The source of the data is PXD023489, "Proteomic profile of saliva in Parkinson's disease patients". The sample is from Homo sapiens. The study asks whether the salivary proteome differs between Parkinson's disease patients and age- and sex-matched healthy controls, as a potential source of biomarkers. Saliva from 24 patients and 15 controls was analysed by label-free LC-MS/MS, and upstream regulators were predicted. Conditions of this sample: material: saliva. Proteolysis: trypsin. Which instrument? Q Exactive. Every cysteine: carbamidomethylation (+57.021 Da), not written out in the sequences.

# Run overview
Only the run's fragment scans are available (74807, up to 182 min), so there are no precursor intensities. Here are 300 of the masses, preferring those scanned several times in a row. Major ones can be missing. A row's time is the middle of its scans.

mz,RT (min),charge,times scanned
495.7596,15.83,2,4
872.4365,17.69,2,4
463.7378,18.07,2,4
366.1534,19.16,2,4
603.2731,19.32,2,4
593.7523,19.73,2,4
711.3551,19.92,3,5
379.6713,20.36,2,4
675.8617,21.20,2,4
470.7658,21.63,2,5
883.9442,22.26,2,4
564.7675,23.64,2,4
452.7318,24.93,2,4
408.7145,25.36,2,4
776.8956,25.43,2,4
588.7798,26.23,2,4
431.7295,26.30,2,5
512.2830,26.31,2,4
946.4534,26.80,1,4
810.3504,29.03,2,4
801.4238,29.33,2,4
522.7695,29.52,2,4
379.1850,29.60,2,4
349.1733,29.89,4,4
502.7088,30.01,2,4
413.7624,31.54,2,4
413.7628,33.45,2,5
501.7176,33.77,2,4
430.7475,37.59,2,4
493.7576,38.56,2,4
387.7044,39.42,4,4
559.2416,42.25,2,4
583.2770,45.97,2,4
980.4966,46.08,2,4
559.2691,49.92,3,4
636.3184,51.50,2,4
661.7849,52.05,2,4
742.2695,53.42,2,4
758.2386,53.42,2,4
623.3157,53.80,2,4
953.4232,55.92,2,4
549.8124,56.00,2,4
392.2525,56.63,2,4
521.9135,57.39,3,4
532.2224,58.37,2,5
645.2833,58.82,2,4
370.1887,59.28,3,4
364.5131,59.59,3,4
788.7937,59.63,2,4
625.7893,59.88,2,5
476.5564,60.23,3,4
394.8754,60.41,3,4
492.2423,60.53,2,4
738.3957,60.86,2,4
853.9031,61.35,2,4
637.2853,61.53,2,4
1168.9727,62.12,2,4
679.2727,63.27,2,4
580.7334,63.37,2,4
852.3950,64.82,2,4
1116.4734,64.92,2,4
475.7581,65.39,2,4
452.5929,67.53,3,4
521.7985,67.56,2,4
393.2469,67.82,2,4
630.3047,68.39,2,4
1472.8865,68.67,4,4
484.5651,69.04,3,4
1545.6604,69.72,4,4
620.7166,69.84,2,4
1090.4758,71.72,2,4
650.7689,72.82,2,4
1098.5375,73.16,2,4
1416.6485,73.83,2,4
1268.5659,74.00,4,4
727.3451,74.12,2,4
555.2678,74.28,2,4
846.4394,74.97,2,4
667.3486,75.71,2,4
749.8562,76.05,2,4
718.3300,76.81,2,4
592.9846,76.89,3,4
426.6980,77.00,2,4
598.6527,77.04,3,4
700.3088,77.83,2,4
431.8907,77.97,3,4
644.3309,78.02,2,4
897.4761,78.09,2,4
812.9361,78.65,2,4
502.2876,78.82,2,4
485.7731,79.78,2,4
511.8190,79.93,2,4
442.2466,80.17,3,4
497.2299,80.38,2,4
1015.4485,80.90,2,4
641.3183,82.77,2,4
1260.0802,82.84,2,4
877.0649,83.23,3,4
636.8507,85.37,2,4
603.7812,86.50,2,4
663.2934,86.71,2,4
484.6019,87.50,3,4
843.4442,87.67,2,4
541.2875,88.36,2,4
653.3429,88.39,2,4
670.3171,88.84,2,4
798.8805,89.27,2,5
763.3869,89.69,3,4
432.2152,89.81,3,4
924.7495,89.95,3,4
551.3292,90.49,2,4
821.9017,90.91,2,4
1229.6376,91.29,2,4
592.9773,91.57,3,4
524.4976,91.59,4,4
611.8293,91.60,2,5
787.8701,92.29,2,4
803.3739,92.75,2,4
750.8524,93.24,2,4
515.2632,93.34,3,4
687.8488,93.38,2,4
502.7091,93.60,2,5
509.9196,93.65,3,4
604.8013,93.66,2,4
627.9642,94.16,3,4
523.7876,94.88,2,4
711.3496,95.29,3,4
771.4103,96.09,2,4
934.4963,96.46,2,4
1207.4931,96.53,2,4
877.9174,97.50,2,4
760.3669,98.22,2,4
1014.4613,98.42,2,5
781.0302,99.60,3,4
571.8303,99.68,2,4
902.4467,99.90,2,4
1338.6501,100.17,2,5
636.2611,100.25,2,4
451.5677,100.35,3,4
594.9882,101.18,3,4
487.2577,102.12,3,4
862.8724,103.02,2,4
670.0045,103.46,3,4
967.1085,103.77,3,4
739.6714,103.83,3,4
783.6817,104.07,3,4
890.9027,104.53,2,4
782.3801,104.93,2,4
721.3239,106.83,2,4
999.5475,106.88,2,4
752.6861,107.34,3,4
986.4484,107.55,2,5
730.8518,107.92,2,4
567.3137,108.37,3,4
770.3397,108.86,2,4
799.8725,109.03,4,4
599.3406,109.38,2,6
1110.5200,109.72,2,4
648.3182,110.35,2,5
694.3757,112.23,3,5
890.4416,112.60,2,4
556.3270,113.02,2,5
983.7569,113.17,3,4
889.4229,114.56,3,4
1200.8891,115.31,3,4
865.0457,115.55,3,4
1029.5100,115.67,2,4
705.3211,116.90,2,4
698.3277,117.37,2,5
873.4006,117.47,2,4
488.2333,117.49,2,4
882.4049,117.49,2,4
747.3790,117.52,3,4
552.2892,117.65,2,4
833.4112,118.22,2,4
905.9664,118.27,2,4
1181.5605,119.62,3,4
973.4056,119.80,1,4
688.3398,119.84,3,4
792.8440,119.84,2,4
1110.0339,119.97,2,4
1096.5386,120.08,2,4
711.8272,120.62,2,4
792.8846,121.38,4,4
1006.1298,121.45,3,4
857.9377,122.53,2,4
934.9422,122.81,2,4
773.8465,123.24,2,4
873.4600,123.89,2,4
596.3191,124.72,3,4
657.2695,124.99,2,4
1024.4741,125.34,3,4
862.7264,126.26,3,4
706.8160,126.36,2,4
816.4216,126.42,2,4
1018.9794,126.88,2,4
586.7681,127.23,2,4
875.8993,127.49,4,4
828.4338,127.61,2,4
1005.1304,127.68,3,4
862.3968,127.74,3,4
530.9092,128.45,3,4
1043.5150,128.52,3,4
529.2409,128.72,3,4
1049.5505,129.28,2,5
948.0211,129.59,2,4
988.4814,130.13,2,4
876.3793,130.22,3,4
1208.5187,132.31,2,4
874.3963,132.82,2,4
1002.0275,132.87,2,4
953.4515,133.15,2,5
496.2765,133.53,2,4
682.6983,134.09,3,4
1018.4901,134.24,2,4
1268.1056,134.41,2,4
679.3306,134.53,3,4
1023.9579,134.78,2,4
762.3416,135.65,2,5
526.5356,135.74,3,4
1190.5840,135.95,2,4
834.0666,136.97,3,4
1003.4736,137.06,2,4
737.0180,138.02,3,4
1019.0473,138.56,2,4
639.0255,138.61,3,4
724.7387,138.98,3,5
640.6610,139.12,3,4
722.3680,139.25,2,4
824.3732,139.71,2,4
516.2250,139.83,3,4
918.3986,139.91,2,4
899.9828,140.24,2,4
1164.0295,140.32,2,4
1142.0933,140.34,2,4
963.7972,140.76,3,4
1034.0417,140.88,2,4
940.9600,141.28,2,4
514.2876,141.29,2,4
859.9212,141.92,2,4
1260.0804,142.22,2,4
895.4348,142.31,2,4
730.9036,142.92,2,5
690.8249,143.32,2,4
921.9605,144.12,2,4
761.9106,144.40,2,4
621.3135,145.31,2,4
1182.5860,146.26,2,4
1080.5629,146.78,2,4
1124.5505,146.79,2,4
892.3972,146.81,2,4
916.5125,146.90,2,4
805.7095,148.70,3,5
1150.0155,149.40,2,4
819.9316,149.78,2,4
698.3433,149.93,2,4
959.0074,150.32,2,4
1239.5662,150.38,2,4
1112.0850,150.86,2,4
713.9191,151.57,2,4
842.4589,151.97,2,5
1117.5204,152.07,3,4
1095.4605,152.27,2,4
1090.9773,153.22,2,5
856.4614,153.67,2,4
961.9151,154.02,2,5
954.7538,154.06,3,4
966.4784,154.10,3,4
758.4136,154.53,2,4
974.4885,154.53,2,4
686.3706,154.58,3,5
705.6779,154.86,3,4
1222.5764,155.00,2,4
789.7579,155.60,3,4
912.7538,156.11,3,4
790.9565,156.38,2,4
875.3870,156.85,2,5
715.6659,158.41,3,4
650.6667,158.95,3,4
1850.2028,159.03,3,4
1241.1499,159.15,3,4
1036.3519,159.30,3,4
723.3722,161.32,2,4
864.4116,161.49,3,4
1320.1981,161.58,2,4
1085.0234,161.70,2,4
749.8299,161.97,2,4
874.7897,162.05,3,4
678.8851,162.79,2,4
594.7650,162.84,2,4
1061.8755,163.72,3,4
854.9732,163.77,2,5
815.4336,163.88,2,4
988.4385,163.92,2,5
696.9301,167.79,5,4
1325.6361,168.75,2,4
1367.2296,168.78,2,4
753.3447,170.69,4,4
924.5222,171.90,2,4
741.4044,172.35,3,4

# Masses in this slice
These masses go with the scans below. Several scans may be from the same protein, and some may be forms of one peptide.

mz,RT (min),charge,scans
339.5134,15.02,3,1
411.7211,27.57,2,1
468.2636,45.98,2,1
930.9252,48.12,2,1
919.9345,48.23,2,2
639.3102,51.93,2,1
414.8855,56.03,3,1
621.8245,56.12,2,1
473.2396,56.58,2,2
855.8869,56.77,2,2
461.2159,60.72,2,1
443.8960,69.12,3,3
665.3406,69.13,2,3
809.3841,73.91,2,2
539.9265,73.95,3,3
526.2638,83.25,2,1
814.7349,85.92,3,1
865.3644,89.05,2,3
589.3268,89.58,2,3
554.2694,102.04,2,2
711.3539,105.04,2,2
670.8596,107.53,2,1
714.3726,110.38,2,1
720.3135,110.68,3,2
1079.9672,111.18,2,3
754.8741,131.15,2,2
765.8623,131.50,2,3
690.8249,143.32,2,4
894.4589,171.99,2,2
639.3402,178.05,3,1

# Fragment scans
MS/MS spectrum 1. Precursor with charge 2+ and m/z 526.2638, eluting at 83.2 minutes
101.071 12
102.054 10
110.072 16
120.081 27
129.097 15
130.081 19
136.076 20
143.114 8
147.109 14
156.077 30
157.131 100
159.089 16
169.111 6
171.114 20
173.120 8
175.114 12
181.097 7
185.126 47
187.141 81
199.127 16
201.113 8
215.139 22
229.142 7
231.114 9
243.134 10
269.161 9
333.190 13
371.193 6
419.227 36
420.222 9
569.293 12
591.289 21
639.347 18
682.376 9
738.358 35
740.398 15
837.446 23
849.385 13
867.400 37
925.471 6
Assignment: ALEFGNSWK [99%]
Explained peaks:
333.190  y2
420.222  y3
591.289  y5
738.358  y6
867.400  y7
185.126  b2
849.385  y7-H2O
157.131  a2
102.054  Imm-E
120.081  Imm-F
159.089  Imm-W

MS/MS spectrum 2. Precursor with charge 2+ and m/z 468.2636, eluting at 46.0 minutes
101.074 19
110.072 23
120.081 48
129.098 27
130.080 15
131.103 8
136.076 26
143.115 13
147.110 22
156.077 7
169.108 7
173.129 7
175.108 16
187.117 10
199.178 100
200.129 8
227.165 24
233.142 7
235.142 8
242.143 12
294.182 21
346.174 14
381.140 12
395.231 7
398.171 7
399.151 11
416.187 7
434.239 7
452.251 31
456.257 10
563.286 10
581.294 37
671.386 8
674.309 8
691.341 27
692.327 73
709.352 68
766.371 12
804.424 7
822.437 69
Assignment: ILQEGTFK [99%]
Explained peaks:
294.182  y2
395.231  y3
452.251  y4
581.294  y5
709.352  y6
822.437  y7
434.239  y4-H2O
563.286  y5-H2O
691.341  y6-H2O
692.327  y6-NH3
346.174  y6-H2O^2
804.424  y7-H2O
199.178  a2
120.081  Imm-F

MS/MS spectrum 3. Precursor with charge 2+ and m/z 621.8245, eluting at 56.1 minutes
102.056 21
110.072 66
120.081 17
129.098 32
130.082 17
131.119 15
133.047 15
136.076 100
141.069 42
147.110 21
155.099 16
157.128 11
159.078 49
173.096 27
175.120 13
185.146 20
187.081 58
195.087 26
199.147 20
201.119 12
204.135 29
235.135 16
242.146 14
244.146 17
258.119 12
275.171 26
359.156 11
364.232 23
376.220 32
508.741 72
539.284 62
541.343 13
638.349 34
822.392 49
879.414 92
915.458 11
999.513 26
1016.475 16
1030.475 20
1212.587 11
Assignment: ILHGPTFAACR [80%]
Explained peaks:
175.120  y1
822.392  y7
879.414  y8
1016.475  y9
508.741  y9^2
364.232  b3
110.072  Imm-H
120.081  Imm-F

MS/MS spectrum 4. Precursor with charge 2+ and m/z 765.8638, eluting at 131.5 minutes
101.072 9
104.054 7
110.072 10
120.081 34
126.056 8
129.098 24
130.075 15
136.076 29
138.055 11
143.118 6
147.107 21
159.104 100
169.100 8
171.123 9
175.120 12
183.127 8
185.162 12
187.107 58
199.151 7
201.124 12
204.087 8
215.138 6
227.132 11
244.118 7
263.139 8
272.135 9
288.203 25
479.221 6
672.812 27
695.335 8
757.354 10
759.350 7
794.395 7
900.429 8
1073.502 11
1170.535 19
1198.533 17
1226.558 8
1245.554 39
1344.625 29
Assignment: SVVGDALEFGNSWK with a sodium ion in place of a proton (+21.982 Da); the site is not settled [40%]
Explained peaks:
1073.502  y9
1245.554  y11
1344.625  y12
672.812  y12^2
187.107  b2
1198.533  b12
169.100  b2-H2O
1170.535  a12
757.354  precursor-NH3^2
120.081  Imm-F

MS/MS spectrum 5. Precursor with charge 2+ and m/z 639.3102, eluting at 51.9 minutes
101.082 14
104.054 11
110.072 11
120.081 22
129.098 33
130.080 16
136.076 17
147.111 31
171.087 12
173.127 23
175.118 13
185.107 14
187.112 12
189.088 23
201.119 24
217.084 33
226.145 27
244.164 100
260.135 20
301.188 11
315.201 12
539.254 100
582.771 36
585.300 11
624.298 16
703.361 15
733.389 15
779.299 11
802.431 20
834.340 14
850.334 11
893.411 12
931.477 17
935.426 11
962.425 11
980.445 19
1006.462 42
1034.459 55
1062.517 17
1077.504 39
Assignment: LSPSCPDALAPK with a sodium ion in place of a proton (+21.982 Da); the site is not settled [90%]
Explained peaks:
147.111  y1
244.164  y2
315.201  y3
733.389  y7
893.411  y8
980.445  y9
1077.504  y10
539.254  y10^2
582.771  y11^2
779.299  b7
850.334  b8
1034.459  b10
962.425  y9-H2O
173.127  a2
1006.462  a10

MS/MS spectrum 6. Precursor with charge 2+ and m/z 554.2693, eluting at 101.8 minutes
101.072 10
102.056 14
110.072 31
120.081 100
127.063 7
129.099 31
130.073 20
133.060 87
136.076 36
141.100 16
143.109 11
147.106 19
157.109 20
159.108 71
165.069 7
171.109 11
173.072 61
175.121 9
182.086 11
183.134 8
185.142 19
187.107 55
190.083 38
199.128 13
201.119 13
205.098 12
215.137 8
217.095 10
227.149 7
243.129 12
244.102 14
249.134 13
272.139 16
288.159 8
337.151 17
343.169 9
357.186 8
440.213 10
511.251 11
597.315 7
Assignment: SVVGDALEFGN [65%]
Explained peaks:
133.060  y1
190.083  y2
337.151  y3
187.107  b2
440.213  b5-H2O
511.251  b6-H2O
102.056  Imm-E
120.081  Imm-F

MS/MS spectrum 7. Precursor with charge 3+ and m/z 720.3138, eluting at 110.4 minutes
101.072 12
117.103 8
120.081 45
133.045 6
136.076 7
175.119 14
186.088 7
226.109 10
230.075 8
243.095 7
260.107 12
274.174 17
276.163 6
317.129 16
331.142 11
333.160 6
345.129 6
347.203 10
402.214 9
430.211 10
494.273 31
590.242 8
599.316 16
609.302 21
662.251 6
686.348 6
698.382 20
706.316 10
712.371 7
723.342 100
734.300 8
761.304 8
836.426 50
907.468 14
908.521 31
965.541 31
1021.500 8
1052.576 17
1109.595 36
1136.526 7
Assignment: VCGLCGNFDDNAINDFATR [99%]
Explained peaks:
175.119  y1
276.163  y2
347.203  y3
494.273  y4
609.302  y5
723.342  y6
836.426  y7
907.468  y8
1021.500  y9
1136.526  y10
260.107  b2
317.129  b3
430.211  b4
590.242  b5
761.304  b7
706.316  y6-NH3
402.214  a4
186.088  internal-NA
230.075  internal-DN
331.142  internal-CGL
120.081  Imm-F

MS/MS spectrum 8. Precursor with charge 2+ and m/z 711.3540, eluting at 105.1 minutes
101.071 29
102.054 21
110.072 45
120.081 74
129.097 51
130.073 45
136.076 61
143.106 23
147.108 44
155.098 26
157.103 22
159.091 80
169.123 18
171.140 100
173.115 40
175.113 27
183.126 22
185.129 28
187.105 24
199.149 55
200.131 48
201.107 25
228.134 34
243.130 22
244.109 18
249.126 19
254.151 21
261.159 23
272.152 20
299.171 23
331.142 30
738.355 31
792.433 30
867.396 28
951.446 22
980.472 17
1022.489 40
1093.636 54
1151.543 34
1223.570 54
Assignment: VVGDALEFGNSWK [80%]
Explained peaks:
738.355  y6
867.396  y7
980.472  y8
1223.570  y11
102.054  Imm-E
120.081  Imm-F
159.091  Imm-W

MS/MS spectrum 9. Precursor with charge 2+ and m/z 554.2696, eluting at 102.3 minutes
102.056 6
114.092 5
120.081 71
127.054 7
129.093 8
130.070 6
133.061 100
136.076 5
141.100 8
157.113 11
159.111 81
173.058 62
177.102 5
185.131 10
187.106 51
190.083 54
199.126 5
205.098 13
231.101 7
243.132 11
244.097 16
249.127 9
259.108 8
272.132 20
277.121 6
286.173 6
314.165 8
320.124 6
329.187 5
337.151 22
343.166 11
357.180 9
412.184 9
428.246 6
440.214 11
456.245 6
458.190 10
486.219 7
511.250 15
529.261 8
Assignment: SVVGDALEFGN [99%]
Explained peaks:
133.061  y1
190.083  y2
337.151  y3
187.106  b2
286.173  b3
529.261  b6
173.058  y2-NH3
320.124  y3-NH3
440.214  b5-H2O
511.250  b6-H2O
159.111  a2
177.102  internal-FG-CO
205.098  internal-FG
243.132  internal-LE
102.056  Imm-E
120.081  Imm-F

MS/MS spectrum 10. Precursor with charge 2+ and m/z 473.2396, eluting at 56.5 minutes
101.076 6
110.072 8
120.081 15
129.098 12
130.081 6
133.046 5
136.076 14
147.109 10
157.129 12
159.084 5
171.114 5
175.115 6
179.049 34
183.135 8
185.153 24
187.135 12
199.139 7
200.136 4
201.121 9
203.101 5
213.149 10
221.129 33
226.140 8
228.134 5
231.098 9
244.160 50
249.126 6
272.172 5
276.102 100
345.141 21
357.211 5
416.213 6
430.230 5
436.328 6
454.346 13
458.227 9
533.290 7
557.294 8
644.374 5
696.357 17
Assignment: IVTENIPC [65%]
Explained peaks:
179.049  y1
276.102  y2
557.294  b5
345.141  internal-TEN
458.227  internal-TENI

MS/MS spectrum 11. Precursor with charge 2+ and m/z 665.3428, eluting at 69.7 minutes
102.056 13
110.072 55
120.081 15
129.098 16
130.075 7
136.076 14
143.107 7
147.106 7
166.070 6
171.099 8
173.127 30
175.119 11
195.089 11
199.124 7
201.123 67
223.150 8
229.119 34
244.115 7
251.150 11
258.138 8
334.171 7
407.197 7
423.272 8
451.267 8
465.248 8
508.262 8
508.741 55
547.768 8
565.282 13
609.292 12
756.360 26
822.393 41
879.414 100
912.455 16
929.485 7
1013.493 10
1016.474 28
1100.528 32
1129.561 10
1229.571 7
Assignment: SILHGPTFAACR [80%]
Explained peaks:
175.119  y1
822.393  y7
879.414  y8
1016.474  y9
508.741  y9^2
1129.561  y10
565.282  y10^2
201.123  b2
451.267  b4
173.127  a2
423.272  a4
195.089  internal-HG
251.150  internal-LH
110.072  Imm-H
120.081  Imm-F

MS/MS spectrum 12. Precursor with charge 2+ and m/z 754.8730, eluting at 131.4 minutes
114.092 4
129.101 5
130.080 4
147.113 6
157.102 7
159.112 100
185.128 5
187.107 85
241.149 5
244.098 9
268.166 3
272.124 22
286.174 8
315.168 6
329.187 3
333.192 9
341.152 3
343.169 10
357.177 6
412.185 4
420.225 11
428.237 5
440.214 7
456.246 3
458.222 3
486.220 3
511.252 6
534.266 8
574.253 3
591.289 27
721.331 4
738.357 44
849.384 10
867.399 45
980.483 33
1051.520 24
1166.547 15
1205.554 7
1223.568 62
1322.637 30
Compared with scan 9, the neutral mass is about 401.21 Da heavier. Recurring here: scan 9's b2 and b3. Shifted by that mass: that scan's y1 to 534.266 (y4 here), y2 to 591.289 (y5 here), y3 to 738.357 (y6 here).
Assignment: SVVGDALEFGNSWK [99%]
Explained peaks:
147.113  y1
333.192  y2
420.225  y3
534.266  y4
591.289  y5
738.357  y6
867.399  y7
980.483  y8
1051.520  y9
1166.547  y10
1223.568  y11
1322.637  y12
187.107  b2
286.174  b3
458.222  b5
129.101  y1-H2O
721.331  y6-NH3
849.384  y7-H2O
1205.554  y11-H2O
268.166  b3-H2O
440.214  b5-H2O
511.252  b6-H2O
159.112  a2
185.128  internal-AL
272.124  internal-VGD
357.177  internal-GDAL

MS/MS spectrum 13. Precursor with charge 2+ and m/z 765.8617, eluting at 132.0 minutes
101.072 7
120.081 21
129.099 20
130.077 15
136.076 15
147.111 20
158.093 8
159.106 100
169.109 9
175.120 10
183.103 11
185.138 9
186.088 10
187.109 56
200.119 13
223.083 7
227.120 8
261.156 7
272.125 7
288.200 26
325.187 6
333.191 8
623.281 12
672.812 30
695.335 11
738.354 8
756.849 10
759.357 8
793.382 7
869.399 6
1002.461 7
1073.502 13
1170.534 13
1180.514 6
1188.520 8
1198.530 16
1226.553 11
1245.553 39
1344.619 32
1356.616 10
Relative to scan 12, this peptide measures about 21.98 Da heavier. Shared peaks include scan 12's b2, y1, y2 and y6. Shifted by that mass: scan 12's y8 to 1002.461, y9 to 1073.502, y10 to 1188.520, y11 to 1245.553, y12 to 1344.619.
Assignment: SVVGDALEFGNSWK and a sodium ion in place of a proton (+21.982 Da), position not fixed by the fragments [90%]
Explained peaks:
147.111  y1
333.191  y2
738.354  y6
1002.461  y8
1073.502  y9
1188.520  y10
1245.553  y11
623.281  y11^2
1344.619  y12
672.812  y12^2
187.109  b2
793.382  b8
1198.530  b12
1170.534  y10-H2O
325.187  b4-H2O
1180.514  b12-H2O
756.849  precursor-H2O^2
272.125  internal-VGD
120.081  Imm-F

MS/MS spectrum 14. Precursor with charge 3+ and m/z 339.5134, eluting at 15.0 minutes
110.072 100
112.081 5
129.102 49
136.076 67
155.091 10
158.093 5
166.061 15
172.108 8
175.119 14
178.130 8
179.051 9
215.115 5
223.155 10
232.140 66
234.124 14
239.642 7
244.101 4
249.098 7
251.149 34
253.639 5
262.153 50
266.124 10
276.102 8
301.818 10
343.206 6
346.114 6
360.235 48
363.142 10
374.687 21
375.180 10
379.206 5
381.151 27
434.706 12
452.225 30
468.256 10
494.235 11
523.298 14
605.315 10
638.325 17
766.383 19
Assignment: LHQDYKGR [99%]
Explained peaks:
175.119  y1
232.140  y2
360.235  y3
523.298  y4
262.153  y4^2
638.325  y5
766.383  y6
452.225  y7^2
301.818  y7^3
251.149  b2
379.206  b3
494.235  b4
158.093  y1-NH3
215.115  y2-NH3
343.206  y3-NH3
172.108  y3-NH3^2
253.639  y4-NH3^2
374.687  y6-H2O^2
375.180  y6-NH3^2
223.155  a2
266.124  internal-HQ
381.151  internal-HQD
110.072  Imm-H
136.076  Imm-Y

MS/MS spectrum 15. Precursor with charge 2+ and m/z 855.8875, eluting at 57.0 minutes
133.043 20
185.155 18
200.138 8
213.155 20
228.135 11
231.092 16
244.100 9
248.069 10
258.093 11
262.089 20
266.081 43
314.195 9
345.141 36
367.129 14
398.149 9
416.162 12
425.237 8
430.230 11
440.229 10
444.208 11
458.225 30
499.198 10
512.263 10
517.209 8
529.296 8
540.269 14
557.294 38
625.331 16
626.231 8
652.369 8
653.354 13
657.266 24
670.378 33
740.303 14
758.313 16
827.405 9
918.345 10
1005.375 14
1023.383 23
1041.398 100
Assignment: IVTENIPCGTTGTTCS [90%]
Explained peaks:
266.081  y2
367.129  y3
1041.398  y10
557.294  b5
670.378  b6
248.069  y2-H2O
1023.383  y10-H2O
425.237  b4-H2O
540.269  b5-NH3
652.369  b6-H2O
653.354  b6-NH3
529.296  a5
200.138  internal-NI-CO
228.135  internal-NI
258.093  internal-PC
262.089  internal-TC
345.141  internal-TEN
416.162  internal-PCGT
444.208  internal-VTEN
458.225  internal-TENI
517.209  internal-PCGTT
133.043  Imm-C(cam)

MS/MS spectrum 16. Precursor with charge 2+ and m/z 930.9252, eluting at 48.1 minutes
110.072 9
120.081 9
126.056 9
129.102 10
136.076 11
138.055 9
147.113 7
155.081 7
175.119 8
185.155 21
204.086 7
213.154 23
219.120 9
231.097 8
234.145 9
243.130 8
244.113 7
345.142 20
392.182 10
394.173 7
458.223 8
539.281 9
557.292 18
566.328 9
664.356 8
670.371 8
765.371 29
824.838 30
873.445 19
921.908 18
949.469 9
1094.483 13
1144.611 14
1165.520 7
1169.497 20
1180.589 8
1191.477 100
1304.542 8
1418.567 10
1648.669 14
Assignment: none found

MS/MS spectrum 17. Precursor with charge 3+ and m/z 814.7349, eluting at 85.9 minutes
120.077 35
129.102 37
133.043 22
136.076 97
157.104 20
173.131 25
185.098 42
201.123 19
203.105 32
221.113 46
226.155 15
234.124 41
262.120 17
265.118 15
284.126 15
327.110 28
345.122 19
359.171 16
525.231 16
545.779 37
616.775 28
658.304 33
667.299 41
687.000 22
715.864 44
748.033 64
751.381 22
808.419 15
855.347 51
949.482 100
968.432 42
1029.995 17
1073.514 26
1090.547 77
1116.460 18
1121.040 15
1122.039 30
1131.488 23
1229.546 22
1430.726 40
Assignment: LSPSCPDALAPKDPCTANPFRK [60%]
Explained peaks:
1090.547  y9
545.779  y9^2
1430.726  y12
715.864  y12^2
751.381  y13^2
949.482  y17^2
748.033  y20^3
201.123  b2
129.102  y1-H2O
1073.514  y9-NH3
173.131  a2
284.126  internal-PDA
327.110  internal-PSC-H2O
345.122  internal-PSC
359.171  internal-NPF
133.043  Imm-C(cam)

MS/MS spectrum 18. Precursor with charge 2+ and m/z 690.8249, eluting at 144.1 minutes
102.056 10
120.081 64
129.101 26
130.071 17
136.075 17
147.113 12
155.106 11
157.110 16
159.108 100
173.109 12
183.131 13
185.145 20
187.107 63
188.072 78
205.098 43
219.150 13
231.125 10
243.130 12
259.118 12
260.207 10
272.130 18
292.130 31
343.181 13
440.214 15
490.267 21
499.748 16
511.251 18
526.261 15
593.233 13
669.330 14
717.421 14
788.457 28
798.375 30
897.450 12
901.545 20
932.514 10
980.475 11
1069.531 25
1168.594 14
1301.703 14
Compared with scan 12, the neutral mass is about 128.10 Da lighter. The peaks in common include that scan's b2. Shifted by that mass: that scan's y2 to 205.098 (y1 here), y3 to 292.130 (y2 here).
Assignment: SVVGDALEFGNSW [75%]
Explained peaks:
205.098  y1
292.130  y2
187.107  b2
593.233  y5-NH3
440.214  b5-H2O
511.251  b6-H2O
102.056  Imm-E
120.081  Imm-F

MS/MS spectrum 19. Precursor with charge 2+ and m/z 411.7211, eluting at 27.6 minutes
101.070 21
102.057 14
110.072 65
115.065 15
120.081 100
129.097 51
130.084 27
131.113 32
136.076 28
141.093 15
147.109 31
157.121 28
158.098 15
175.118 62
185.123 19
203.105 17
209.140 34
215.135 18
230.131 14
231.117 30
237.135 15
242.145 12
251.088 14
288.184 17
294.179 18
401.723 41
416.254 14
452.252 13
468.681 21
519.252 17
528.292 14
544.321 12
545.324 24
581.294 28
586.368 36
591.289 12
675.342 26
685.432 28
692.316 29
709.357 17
Relative to scan 2, this peptide measures about 113.09 Da lighter. Recurring here: that scan's y2, y4, y5 and y6.
Assignment: LQEGTFK [95%]
Explained peaks:
294.179  y2
452.252  y4
581.294  y5
709.357  y6
242.145  b2
130.084  y1-NH3
692.316  y6-NH3
101.070  Imm-Q
120.081  Imm-F

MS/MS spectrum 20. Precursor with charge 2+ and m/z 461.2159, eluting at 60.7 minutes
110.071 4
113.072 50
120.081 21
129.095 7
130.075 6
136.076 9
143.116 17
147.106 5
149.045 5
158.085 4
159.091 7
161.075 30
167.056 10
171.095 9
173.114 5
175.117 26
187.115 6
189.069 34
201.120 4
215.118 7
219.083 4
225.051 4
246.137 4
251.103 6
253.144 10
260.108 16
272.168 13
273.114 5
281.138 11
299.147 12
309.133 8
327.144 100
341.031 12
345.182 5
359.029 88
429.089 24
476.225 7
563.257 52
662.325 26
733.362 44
Assignment: GMAVSWDR [99%]
Explained peaks:
175.117  y1
476.225  y3
563.257  y4
662.325  y5
733.362  y6
189.069  b2
260.108  b3
161.075  a2
159.091  Imm-W

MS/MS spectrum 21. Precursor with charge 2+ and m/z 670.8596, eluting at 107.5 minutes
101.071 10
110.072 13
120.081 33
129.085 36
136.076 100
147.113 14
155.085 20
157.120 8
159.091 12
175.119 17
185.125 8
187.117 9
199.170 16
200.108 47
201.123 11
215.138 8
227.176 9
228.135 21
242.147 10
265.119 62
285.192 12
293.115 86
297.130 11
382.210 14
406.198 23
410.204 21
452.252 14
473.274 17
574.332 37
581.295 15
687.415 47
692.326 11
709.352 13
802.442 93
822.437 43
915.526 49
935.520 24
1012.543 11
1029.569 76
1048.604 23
Against scan 2, the neutral mass is about 405.19 Da heavier. Shared peaks include that scan's y4, y5, y6 and y7.
Assignment: YELILQEGTFK [99%]
Explained peaks:
147.113  y1
452.252  y4
581.295  y5
709.352  y6
822.437  y7
935.520  y8
1048.604  y9
293.115  b2
406.198  b3
692.326  y6-NH3
265.119  a2
227.176  internal-LI
101.071  Imm-Q
120.081  Imm-F
136.076  Imm-Y

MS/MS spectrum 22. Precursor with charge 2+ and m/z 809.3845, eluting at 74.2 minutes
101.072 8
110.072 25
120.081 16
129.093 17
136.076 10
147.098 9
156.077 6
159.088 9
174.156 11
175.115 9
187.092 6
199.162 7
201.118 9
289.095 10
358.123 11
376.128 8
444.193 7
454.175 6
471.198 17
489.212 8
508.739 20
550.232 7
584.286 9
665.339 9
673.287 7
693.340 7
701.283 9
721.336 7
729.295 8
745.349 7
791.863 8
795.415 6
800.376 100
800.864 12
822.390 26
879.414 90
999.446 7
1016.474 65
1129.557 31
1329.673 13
Assignment: QCSILHGPTFAACR [99%]
Explained peaks:
822.390  y7
879.414  y8
1016.474  y9
508.739  y9^2
1129.557  y10
1329.673  y12
665.339  y12^2
745.349  y13^2
289.095  b2
376.128  b3
489.212  b4
999.446  y9-NH3
471.198  b4-H2O
584.286  b5-H2O
101.072  a1
800.376  precursor-H2O^2
800.864  precursor-NH3^2
110.072  Imm-H
120.081  Imm-F

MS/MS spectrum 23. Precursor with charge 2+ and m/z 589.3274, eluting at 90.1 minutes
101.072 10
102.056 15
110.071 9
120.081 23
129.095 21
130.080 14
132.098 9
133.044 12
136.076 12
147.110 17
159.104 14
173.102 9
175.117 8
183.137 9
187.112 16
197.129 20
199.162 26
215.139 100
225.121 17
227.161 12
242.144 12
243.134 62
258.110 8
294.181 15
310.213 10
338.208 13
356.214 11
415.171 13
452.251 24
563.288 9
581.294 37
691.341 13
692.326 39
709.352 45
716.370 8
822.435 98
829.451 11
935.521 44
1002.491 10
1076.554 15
Compared with scan 21, the neutral mass is about 163.06 Da lighter. Recurring here: that scan's y1, y4, y5, y6, y7 and y8. Moved by the same mass: that scan's b3 to 243.134 (b2 here).
Assignment: ELILQEGTFK [99%]
Explained peaks:
147.110  y1
294.181  y2
452.251  y4
581.294  y5
709.352  y6
822.435  y7
935.521  y8
243.134  b2
563.288  y5-H2O
691.341  y6-H2O
692.326  y6-NH3
225.121  b2-H2O
338.208  b3-H2O
102.056  a1
215.139  a2
258.110  internal-QE
101.072  Imm-Q
120.081  Imm-F

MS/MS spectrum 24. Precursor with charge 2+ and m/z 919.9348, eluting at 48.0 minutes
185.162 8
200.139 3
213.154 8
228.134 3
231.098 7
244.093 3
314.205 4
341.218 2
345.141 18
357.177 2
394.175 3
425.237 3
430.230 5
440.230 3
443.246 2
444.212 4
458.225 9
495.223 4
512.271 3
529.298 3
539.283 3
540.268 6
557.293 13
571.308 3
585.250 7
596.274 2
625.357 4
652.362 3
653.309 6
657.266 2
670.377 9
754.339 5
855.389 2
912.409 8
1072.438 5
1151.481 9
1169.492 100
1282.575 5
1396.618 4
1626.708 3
Compared with scan 15, this peptide measures about 128.09 Da heavier. Shared peaks include that scan's b5 and b6. Shifted by that mass: that scan's y2 to 394.175 (y3 here), y3 to 495.223 (y4 here), y10 to 1169.492 (y11 here).
Assignment: IVTENIPCGTTGTTCSK [99%]
Explained peaks:
394.175  y3
495.223  y4
596.274  y5
754.339  y7
855.389  y8
912.409  y9
1072.438  y10
1169.492  y11
585.250  y11^2
1282.575  y12
1396.618  y13
1626.708  y15
314.205  b3
443.246  b4
557.293  b5
670.377  b6
1151.481  y11-H2O
425.237  b4-H2O
539.283  b5-H2O
540.268  b5-NH3
652.362  b6-H2O
185.162  a2
529.298  a5
200.139  internal-NI-CO
228.134  internal-NI
231.098  internal-TE
244.093  internal-EN
345.141  internal-TEN
357.177  internal-ENI
444.212  internal-VTEN
458.225  internal-TENI

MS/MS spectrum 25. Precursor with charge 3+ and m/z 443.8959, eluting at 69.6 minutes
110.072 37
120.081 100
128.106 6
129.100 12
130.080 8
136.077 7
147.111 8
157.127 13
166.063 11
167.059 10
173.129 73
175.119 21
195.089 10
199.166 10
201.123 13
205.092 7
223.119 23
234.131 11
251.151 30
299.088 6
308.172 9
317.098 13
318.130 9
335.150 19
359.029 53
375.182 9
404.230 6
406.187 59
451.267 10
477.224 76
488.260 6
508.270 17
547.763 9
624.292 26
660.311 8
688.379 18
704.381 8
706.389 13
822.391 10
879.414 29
Relative to scan 22, this peptide measures about 288.09 Da lighter. Shared peaks include scan 22's y7 and y8. Shifted by that mass: that scan's b4 to 201.123 (b2 here).
Assignment: SILHGPTFAACR [99%]
Explained peaks:
175.119  y1
335.150  y2
406.187  y3
477.224  y4
624.292  y5
822.391  y7
879.414  y8
201.123  b2
451.267  b4
706.389  b7
688.379  b7-H2O
173.129  a2
195.089  internal-HG
251.151  internal-LH
308.172  internal-LHG
110.072  Imm-H
120.081  Imm-F

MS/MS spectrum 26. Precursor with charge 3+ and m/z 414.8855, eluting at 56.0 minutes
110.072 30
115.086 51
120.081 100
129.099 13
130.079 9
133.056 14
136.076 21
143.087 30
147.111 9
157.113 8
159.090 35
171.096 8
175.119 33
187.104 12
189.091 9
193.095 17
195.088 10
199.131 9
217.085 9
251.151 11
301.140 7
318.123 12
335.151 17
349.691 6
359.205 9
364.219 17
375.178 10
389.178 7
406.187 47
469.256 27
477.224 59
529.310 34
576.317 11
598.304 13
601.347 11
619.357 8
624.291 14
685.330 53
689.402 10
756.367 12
Against scan 25, the neutral mass is about 87.03 Da lighter. The peaks in common include scan 25's y1, y2, y3, y4 and y5. Shifted by that mass: that scan's b7 to 619.357 (b6 here).
Assignment: ILHGPTFAACR [99%]
Explained peaks:
175.119  y1
335.151  y2
406.187  y3
477.224  y4
624.291  y5
619.357  b6
318.123  y2-NH3
601.347  b6-H2O
195.088  internal-HG
251.151  internal-LH
110.072  Imm-H
120.081  Imm-F

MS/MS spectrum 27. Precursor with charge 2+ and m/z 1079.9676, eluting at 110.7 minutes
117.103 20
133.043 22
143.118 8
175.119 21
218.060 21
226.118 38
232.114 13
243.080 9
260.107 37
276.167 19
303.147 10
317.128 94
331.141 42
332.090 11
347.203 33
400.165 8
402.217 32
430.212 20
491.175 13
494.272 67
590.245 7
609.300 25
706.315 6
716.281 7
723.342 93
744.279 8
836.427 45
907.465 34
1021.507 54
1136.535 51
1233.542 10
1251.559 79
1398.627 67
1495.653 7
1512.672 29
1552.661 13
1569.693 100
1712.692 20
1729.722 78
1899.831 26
Same neutral mass as scan 7, in a different charge state and at about the same time. Recurring here: that scan's y3, y4, y5, y6, y7, y8, y9 and y10.
Assignment: VCGLCGNFDDNAINDFATR [99%]
Explained peaks:
175.119  y1
276.167  y2
347.203  y3
494.272  y4
609.300  y5
723.342  y6
836.427  y7
907.465  y8
1021.507  y9
1136.535  y10
1251.559  y11
1398.627  y12
1512.672  y13
1569.693  y14
1729.722  y15
1899.831  y17
260.107  b2
317.128  b3
430.212  b4
590.245  b5
706.315  y6-NH3
1233.542  y11-H2O
1495.653  y13-NH3
1552.661  y14-NH3
1712.692  y15-NH3
744.279  b7-NH3
232.114  a2
402.217  a4
218.060  internal-CG
491.175  internal-CGLC
133.043  Imm-C(cam)

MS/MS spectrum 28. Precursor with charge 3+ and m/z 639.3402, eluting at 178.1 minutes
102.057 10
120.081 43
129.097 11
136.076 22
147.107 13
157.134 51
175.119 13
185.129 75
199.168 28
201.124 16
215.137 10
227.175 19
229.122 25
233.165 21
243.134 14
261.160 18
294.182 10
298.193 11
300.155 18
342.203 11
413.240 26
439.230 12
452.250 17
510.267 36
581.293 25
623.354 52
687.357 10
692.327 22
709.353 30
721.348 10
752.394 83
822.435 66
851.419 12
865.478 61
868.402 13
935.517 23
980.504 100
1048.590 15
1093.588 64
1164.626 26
Compared with scan 21, this peptide measures about 575.29 Da heavier. The peaks in common include scan 21's y4, y5, y6, y7, y8 and y9. Moved by the same mass: that scan's b2 to 868.402 (b7 here).
Assignment: LFVESYELILQEGTFK [99%]
Explained peaks:
294.182  y2
452.250  y4
581.293  y5
709.353  y6
822.435  y7
935.517  y8
1048.590  y9
261.160  b2
868.402  b7
692.327  y6-NH3
721.348  b6-H2O
233.165  a2
120.081  Imm-F
136.076  Imm-Y

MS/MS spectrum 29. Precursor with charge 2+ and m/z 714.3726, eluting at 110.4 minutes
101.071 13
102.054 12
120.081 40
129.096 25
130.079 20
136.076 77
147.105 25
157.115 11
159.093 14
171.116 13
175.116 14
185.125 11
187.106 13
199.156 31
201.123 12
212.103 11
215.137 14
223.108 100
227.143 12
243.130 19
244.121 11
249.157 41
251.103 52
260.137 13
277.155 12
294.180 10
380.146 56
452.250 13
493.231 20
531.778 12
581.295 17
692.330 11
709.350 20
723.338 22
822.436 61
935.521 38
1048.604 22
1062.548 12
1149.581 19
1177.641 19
Compared with scan 21, this peptide measures about 87.03 Da heavier. The peaks in common include that scan's y4, y5, y6, y7, y8 and y9. Moved by the same mass: that scan's b2 to 380.146 (b3 here), b3 to 493.231 (b4 here).
Assignment: SYELILQEGTFK [99%]
Explained peaks:
294.180  y2
452.250  y4
581.295  y5
709.350  y6
822.436  y7
935.521  y8
1048.604  y9
1177.641  y10
251.103  b2
380.146  b3
493.231  b4
277.155  y2-NH3
692.330  y6-NH3
223.108  a2
101.071  Imm-Q
102.054  Imm-E
120.081  Imm-F
136.076  Imm-Y

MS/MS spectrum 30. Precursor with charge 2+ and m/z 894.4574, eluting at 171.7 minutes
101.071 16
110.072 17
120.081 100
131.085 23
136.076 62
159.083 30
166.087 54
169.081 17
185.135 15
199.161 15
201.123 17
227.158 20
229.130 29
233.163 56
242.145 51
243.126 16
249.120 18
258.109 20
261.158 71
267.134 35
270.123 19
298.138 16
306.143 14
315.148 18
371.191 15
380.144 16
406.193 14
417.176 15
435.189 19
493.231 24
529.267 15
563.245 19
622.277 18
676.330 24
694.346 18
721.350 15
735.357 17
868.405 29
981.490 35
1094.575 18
Compared with scan 28, this peptide measures about 128.10 Da lighter. The peaks in common include scan 28's b2 and b7. Moved by the same mass: that scan's y2 to 166.087 (y1 here), y7 to 694.346 (y6 here).
Assignment: LFVESYELILQEGTF [90%]
Explained peaks:
166.087  y1
267.134  y2
694.346  y6
261.158  b2
868.405  b7
981.490  b8
1094.575  b9
249.120  y2-H2O
306.143  y3-H2O
435.189  y4-H2O
563.245  y5-H2O
676.330  y6-H2O
721.350  b6-H2O
233.163  a2
258.109  internal-QE
371.191  internal-LQE
380.144  internal-ESY
493.231  internal-SYEL
101.071  Imm-Q
120.081  Imm-F
136.076  Imm-Y

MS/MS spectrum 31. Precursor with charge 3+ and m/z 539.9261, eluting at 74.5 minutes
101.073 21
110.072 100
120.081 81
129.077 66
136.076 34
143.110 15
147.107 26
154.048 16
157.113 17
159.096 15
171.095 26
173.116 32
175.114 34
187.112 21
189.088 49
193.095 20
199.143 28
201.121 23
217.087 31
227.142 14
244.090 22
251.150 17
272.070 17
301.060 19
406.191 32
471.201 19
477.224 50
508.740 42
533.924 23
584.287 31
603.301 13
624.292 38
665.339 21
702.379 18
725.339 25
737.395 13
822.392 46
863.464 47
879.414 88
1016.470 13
Same neutral mass as scan 22, at another charge and at about the same time. The peaks in common include that scan's y7, y8, y9, y9^2 and y12^2.
Assignment: QCSILHGPTFAACR [99%]
Explained peaks:
406.191  y3
477.224  y4
624.292  y5
725.339  y6
822.392  y7
879.414  y8
1016.470  y9
508.740  y9^2
665.339  y12^2
272.070  b2-NH3
471.201  b4-H2O
584.287  b5-H2O
533.924  precursor-H2O^3
251.150  internal-LH
110.072  Imm-H
120.081  Imm-F

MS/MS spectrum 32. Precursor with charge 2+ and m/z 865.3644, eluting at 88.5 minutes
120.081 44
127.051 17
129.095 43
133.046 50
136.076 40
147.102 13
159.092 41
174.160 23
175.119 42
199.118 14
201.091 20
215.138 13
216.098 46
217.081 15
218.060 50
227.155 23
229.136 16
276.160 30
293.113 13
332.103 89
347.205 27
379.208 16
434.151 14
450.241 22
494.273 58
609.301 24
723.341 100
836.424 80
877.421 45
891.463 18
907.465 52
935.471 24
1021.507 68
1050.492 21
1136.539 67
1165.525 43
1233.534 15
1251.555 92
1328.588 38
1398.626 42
Relative to scan 7, the neutral mass is about 429.21 Da lighter. Shared peaks include that scan's y3, y4, y5, y6, y7, y8, y9 and y10. Moved by the same mass: scan 7's b7 to 332.103 (b3 here).
Assignment: CGNFDDNAINDFATR [99%]
Explained peaks:
175.119  y1
347.205  y3
494.273  y4
609.301  y5
723.341  y6
836.424  y7
907.465  y8
1021.507  y9
1136.539  y10
1251.555  y11
1398.626  y12
218.060  b2
332.103  b3
120.081  Imm-F

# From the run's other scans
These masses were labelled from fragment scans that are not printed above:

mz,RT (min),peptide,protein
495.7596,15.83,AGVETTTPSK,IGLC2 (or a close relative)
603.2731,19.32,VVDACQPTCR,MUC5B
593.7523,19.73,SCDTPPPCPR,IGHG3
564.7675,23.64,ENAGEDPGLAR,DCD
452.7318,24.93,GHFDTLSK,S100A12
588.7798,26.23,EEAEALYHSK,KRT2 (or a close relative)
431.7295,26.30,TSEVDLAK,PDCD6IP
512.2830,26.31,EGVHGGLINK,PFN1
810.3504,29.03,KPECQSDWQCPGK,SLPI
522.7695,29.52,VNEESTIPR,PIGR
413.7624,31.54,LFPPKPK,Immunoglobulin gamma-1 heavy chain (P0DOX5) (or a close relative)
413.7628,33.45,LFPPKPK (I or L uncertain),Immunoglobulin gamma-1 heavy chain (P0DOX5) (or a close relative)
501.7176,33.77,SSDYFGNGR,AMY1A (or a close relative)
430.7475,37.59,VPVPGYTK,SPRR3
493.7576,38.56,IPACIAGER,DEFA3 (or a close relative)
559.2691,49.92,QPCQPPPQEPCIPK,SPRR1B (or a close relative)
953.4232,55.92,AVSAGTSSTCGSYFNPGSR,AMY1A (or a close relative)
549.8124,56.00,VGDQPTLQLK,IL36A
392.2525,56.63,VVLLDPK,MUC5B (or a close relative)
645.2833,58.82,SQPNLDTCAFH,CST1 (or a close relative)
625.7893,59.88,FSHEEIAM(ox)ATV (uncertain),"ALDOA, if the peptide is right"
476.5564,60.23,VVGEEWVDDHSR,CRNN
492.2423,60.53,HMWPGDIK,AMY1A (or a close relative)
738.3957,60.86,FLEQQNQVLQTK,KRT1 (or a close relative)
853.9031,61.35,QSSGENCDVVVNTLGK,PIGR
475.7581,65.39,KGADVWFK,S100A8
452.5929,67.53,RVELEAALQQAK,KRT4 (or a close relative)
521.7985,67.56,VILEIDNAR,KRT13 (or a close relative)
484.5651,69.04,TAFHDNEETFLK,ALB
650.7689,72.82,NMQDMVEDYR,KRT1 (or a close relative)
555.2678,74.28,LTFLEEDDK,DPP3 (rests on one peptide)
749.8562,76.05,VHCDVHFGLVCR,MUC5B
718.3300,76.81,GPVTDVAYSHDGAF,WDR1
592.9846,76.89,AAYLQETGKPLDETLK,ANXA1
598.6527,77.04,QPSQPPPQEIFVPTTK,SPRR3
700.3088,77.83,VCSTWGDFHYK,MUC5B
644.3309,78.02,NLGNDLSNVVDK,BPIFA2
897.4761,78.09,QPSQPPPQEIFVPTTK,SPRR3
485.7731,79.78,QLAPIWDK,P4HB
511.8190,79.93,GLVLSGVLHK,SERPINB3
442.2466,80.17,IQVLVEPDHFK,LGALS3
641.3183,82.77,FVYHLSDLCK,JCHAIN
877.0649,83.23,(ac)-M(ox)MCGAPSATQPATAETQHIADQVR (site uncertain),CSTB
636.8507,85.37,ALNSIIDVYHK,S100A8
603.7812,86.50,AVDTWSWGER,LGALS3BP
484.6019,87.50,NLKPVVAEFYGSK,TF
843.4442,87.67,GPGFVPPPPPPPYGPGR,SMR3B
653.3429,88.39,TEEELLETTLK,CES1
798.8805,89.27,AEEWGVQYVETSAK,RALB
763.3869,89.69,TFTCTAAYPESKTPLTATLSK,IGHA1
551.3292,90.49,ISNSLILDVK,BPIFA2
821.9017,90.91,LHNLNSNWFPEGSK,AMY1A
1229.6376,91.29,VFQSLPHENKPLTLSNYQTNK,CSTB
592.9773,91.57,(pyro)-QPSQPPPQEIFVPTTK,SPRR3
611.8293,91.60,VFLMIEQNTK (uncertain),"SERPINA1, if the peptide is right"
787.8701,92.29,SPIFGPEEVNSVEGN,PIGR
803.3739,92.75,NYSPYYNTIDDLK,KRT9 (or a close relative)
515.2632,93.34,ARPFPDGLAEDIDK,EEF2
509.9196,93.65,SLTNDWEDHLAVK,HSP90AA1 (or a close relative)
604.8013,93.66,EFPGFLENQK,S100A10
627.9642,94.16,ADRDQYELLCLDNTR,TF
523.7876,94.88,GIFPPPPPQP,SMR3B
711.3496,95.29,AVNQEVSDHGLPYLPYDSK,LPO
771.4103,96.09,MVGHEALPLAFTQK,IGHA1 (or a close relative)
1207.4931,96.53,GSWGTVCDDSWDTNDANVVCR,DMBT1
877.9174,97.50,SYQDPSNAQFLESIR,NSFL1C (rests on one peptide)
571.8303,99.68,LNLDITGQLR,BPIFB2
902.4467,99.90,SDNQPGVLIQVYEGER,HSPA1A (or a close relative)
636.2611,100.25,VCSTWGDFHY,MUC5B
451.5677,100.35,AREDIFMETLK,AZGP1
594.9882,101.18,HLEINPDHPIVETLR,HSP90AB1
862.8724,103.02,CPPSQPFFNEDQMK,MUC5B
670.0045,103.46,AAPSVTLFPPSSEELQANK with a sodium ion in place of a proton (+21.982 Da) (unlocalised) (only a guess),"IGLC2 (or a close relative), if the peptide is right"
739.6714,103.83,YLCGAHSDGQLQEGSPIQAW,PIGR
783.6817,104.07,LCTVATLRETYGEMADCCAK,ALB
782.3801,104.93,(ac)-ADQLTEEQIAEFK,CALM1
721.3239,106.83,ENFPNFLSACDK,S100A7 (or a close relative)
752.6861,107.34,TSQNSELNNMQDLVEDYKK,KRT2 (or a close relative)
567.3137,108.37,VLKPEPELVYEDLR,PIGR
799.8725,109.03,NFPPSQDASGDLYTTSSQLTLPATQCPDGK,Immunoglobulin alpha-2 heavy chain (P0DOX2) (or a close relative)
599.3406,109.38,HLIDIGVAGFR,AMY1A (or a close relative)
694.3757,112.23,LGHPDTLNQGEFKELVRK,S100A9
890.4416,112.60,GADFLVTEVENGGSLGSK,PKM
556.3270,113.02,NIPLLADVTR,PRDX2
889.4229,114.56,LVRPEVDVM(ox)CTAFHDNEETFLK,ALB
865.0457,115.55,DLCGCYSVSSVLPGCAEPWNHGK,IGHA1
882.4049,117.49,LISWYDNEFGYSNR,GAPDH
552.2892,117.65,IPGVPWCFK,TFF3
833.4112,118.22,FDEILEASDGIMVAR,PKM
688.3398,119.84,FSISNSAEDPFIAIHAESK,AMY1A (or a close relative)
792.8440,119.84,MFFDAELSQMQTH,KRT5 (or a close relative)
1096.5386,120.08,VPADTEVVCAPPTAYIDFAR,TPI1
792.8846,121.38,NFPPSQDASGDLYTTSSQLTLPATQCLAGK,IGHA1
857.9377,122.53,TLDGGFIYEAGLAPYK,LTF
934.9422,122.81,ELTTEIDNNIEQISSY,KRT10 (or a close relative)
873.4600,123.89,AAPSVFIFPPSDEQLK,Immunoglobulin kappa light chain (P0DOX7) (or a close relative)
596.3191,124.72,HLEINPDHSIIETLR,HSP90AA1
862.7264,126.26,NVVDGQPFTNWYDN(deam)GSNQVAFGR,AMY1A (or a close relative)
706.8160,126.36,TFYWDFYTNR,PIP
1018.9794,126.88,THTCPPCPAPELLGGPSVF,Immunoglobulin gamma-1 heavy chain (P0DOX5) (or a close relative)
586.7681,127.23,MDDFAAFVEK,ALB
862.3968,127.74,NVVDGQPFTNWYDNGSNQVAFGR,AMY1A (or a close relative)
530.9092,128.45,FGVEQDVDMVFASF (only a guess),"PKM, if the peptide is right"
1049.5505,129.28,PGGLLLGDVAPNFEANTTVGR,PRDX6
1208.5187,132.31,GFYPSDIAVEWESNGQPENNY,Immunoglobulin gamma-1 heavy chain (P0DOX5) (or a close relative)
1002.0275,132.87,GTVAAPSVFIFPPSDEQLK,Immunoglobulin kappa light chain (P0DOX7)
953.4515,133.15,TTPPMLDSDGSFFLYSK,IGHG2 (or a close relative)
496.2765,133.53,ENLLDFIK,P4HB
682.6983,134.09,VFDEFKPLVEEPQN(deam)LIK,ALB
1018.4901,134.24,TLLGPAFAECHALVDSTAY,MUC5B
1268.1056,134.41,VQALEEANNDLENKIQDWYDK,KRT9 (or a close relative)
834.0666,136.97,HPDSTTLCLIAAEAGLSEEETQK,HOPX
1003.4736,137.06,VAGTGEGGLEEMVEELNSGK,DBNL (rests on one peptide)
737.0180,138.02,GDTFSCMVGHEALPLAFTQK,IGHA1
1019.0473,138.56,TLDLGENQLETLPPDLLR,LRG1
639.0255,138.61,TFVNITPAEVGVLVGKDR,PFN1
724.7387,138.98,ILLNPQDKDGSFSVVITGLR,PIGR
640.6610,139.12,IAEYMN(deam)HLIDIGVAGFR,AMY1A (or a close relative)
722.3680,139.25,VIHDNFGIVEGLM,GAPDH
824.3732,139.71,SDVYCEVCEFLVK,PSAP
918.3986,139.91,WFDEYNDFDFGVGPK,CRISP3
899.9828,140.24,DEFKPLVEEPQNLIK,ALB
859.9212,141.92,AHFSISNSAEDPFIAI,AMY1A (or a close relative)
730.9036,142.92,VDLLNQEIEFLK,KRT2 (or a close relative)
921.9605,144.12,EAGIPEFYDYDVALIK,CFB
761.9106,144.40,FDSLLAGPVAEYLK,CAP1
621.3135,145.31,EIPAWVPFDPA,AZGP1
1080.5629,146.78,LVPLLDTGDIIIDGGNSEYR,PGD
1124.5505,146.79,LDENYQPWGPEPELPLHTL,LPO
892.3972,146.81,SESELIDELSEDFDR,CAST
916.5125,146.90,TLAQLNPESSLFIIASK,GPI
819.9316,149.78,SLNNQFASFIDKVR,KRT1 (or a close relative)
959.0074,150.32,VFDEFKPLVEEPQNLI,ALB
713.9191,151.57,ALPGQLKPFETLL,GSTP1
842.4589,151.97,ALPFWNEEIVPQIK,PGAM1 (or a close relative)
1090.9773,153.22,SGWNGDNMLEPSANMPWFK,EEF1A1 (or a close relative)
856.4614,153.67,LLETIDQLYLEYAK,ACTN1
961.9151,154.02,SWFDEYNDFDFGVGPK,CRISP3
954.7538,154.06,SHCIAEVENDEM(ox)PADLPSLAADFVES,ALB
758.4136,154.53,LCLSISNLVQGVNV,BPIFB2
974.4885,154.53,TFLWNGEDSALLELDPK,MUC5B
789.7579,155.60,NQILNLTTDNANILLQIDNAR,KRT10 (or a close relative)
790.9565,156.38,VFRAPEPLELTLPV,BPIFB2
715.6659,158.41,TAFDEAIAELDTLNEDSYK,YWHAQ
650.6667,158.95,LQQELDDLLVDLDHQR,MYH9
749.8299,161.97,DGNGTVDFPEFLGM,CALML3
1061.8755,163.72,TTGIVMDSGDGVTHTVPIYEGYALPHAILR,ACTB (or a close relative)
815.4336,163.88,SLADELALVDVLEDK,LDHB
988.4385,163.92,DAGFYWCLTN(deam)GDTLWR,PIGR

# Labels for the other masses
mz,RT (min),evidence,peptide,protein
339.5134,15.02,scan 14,LHQDYKGR,MUC5B
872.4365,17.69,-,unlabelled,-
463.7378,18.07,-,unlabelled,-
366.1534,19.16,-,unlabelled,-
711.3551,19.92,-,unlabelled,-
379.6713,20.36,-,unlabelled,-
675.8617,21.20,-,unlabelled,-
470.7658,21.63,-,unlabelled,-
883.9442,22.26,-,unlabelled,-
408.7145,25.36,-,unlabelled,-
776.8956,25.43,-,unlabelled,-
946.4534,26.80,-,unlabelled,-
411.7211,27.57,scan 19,LQEGTFK,MUC5B
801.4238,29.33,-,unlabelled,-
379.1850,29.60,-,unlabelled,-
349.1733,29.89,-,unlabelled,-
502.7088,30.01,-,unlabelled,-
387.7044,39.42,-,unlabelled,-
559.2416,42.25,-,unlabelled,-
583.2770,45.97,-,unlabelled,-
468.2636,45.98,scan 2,ILQEGTFK,MUC5B
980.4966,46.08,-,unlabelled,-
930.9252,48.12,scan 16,unlabelled,-
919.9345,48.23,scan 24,IVTENIPCGTTGTTCSK,MUC5B
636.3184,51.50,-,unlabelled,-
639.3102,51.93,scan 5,LSPSCPDALAPK with a sodium ion in place of a proton (+21.982 Da); the site is not settled,MUC5B (or a close relative)
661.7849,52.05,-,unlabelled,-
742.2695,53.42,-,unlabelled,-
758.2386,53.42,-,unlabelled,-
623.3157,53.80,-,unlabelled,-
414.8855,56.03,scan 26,ILHGPTFAACR,MUC5B
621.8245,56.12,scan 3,ILHGPTFAACR (uncertain),"MUC5B, if the peptide is right"
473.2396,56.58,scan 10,IVTENIPC (uncertain),"MUC5B, if the peptide is right"
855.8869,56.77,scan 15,IVTENIPCGTTGTTCS,MUC5B
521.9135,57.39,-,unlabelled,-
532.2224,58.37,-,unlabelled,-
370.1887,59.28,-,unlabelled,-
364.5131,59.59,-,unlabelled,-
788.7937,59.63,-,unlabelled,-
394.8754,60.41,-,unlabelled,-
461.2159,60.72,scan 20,GMAVSWDR,MUC5B
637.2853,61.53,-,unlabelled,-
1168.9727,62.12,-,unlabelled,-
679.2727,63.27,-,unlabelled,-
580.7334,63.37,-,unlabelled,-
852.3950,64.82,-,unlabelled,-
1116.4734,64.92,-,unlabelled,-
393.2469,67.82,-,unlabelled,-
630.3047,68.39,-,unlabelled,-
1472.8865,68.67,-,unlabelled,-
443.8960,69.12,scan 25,SILHGPTFAACR,MUC5B
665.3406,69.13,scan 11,SILHGPTFAACR (uncertain),"MUC5B, if the peptide is right"
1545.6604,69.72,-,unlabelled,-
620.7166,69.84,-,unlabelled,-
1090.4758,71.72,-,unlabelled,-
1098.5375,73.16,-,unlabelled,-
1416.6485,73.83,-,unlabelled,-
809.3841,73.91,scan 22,QCSILHGPTFAACR,MUC5B
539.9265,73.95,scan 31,QCSILHGPTFAACR,MUC5B
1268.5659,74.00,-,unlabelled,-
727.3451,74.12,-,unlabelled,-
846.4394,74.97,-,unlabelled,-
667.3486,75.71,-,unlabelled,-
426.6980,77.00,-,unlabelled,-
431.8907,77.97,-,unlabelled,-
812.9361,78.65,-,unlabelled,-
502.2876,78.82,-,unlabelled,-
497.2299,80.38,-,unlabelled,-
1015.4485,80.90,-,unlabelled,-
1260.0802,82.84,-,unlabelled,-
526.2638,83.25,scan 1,ALEFGNSWK,MUC5B (or a close relative)
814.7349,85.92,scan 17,LSPSCPDALAPKDPCTANPFRK (uncertain),"MUC5B (or a close relative), if the peptide is right"
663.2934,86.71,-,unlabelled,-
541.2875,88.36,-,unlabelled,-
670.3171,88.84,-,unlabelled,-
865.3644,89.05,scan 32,CGNFDDNAINDFATR,MUC5B
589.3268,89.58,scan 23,ELILQEGTFK,MUC5B
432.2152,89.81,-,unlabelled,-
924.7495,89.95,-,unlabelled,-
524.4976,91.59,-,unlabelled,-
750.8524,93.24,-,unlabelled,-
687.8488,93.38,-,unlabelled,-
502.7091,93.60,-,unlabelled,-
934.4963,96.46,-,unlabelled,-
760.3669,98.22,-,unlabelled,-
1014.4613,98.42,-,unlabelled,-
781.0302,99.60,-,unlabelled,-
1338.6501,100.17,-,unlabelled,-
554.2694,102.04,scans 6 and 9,SVVGDALEFGN,MUC5B
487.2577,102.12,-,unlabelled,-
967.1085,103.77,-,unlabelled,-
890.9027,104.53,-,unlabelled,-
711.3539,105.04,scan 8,VVGDALEFGNSWK (uncertain),"MUC5B, if the peptide is right"
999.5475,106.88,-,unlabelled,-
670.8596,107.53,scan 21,YELILQEGTFK,MUC5B
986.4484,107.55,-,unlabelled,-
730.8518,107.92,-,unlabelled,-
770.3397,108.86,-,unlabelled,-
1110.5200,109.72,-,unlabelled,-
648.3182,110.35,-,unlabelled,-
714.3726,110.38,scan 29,SYELILQEGTFK,MUC5B
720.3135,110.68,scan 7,VCGLCGNFDDNAINDFATR,MUC5B
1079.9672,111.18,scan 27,VCGLCGNFDDNAINDFATR,MUC5B
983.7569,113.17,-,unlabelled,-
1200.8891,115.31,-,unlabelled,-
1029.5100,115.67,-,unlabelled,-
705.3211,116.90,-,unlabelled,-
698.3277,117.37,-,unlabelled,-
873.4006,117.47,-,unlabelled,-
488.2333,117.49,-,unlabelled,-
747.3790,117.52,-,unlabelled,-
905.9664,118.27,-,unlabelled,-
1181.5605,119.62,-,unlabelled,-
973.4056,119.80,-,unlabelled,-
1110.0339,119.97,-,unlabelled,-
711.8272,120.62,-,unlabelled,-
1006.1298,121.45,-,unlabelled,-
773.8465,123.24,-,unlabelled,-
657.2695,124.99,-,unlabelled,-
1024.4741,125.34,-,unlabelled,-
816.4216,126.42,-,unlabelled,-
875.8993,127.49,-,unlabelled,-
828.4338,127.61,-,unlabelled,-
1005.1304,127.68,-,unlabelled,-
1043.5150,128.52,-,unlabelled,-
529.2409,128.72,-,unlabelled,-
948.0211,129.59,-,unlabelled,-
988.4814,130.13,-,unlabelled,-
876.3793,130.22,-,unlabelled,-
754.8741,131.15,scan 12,SVVGDALEFGNSWK,MUC5B
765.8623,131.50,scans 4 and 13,SVVGDALEFGNSWK with a sodium ion in place of a proton (+21.982 Da); the site is not settled,MUC5B
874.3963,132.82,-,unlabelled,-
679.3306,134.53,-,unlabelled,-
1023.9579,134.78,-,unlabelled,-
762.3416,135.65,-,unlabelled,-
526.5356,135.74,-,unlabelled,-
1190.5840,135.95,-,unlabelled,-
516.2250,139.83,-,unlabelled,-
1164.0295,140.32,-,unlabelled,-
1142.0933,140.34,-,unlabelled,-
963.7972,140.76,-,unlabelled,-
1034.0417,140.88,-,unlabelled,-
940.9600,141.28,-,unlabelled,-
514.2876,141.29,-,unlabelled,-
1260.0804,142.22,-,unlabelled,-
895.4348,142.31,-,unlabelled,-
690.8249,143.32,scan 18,SVVGDALEFGNSW (uncertain),"MUC5B, if the peptide is right"
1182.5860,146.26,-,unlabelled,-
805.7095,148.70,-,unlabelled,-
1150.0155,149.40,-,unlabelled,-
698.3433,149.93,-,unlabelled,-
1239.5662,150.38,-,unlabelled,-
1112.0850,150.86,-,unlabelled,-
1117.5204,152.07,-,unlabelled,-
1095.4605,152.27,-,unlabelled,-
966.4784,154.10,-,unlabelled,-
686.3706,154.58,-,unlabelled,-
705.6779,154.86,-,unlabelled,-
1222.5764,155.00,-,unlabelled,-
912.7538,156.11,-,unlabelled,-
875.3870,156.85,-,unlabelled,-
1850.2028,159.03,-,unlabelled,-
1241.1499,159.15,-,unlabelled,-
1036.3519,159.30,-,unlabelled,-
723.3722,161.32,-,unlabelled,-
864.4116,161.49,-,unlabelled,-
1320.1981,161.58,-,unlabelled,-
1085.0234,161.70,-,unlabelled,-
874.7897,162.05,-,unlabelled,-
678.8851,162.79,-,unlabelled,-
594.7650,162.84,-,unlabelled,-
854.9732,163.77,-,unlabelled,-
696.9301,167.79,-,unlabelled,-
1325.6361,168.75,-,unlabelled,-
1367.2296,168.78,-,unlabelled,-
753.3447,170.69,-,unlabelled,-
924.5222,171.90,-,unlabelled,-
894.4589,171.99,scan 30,LFVESYELILQEGTF,MUC5B
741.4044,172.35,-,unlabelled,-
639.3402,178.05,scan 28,LFVESYELILQEGTFK,MUC5B

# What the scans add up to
- Scans 1, 2, 5, 7, 9, 12, 13, 14, 15, 19, 20, 21, 22, 23, 24, 25, 26, 27, 28, 29, 30, 31 and 32: 20 peptides of Mucin-5B (MUC5B, Q9HC84). These scans cover residues 937-953, 957-972, 999-1006, 1014-1040, 1043-1068 and 1084-1097 of its 5762 residues. 2 of the peptides could also come from a close relative. Scans 3, 4, 6, 8, 10, 11, 17 and 18 may belong here too.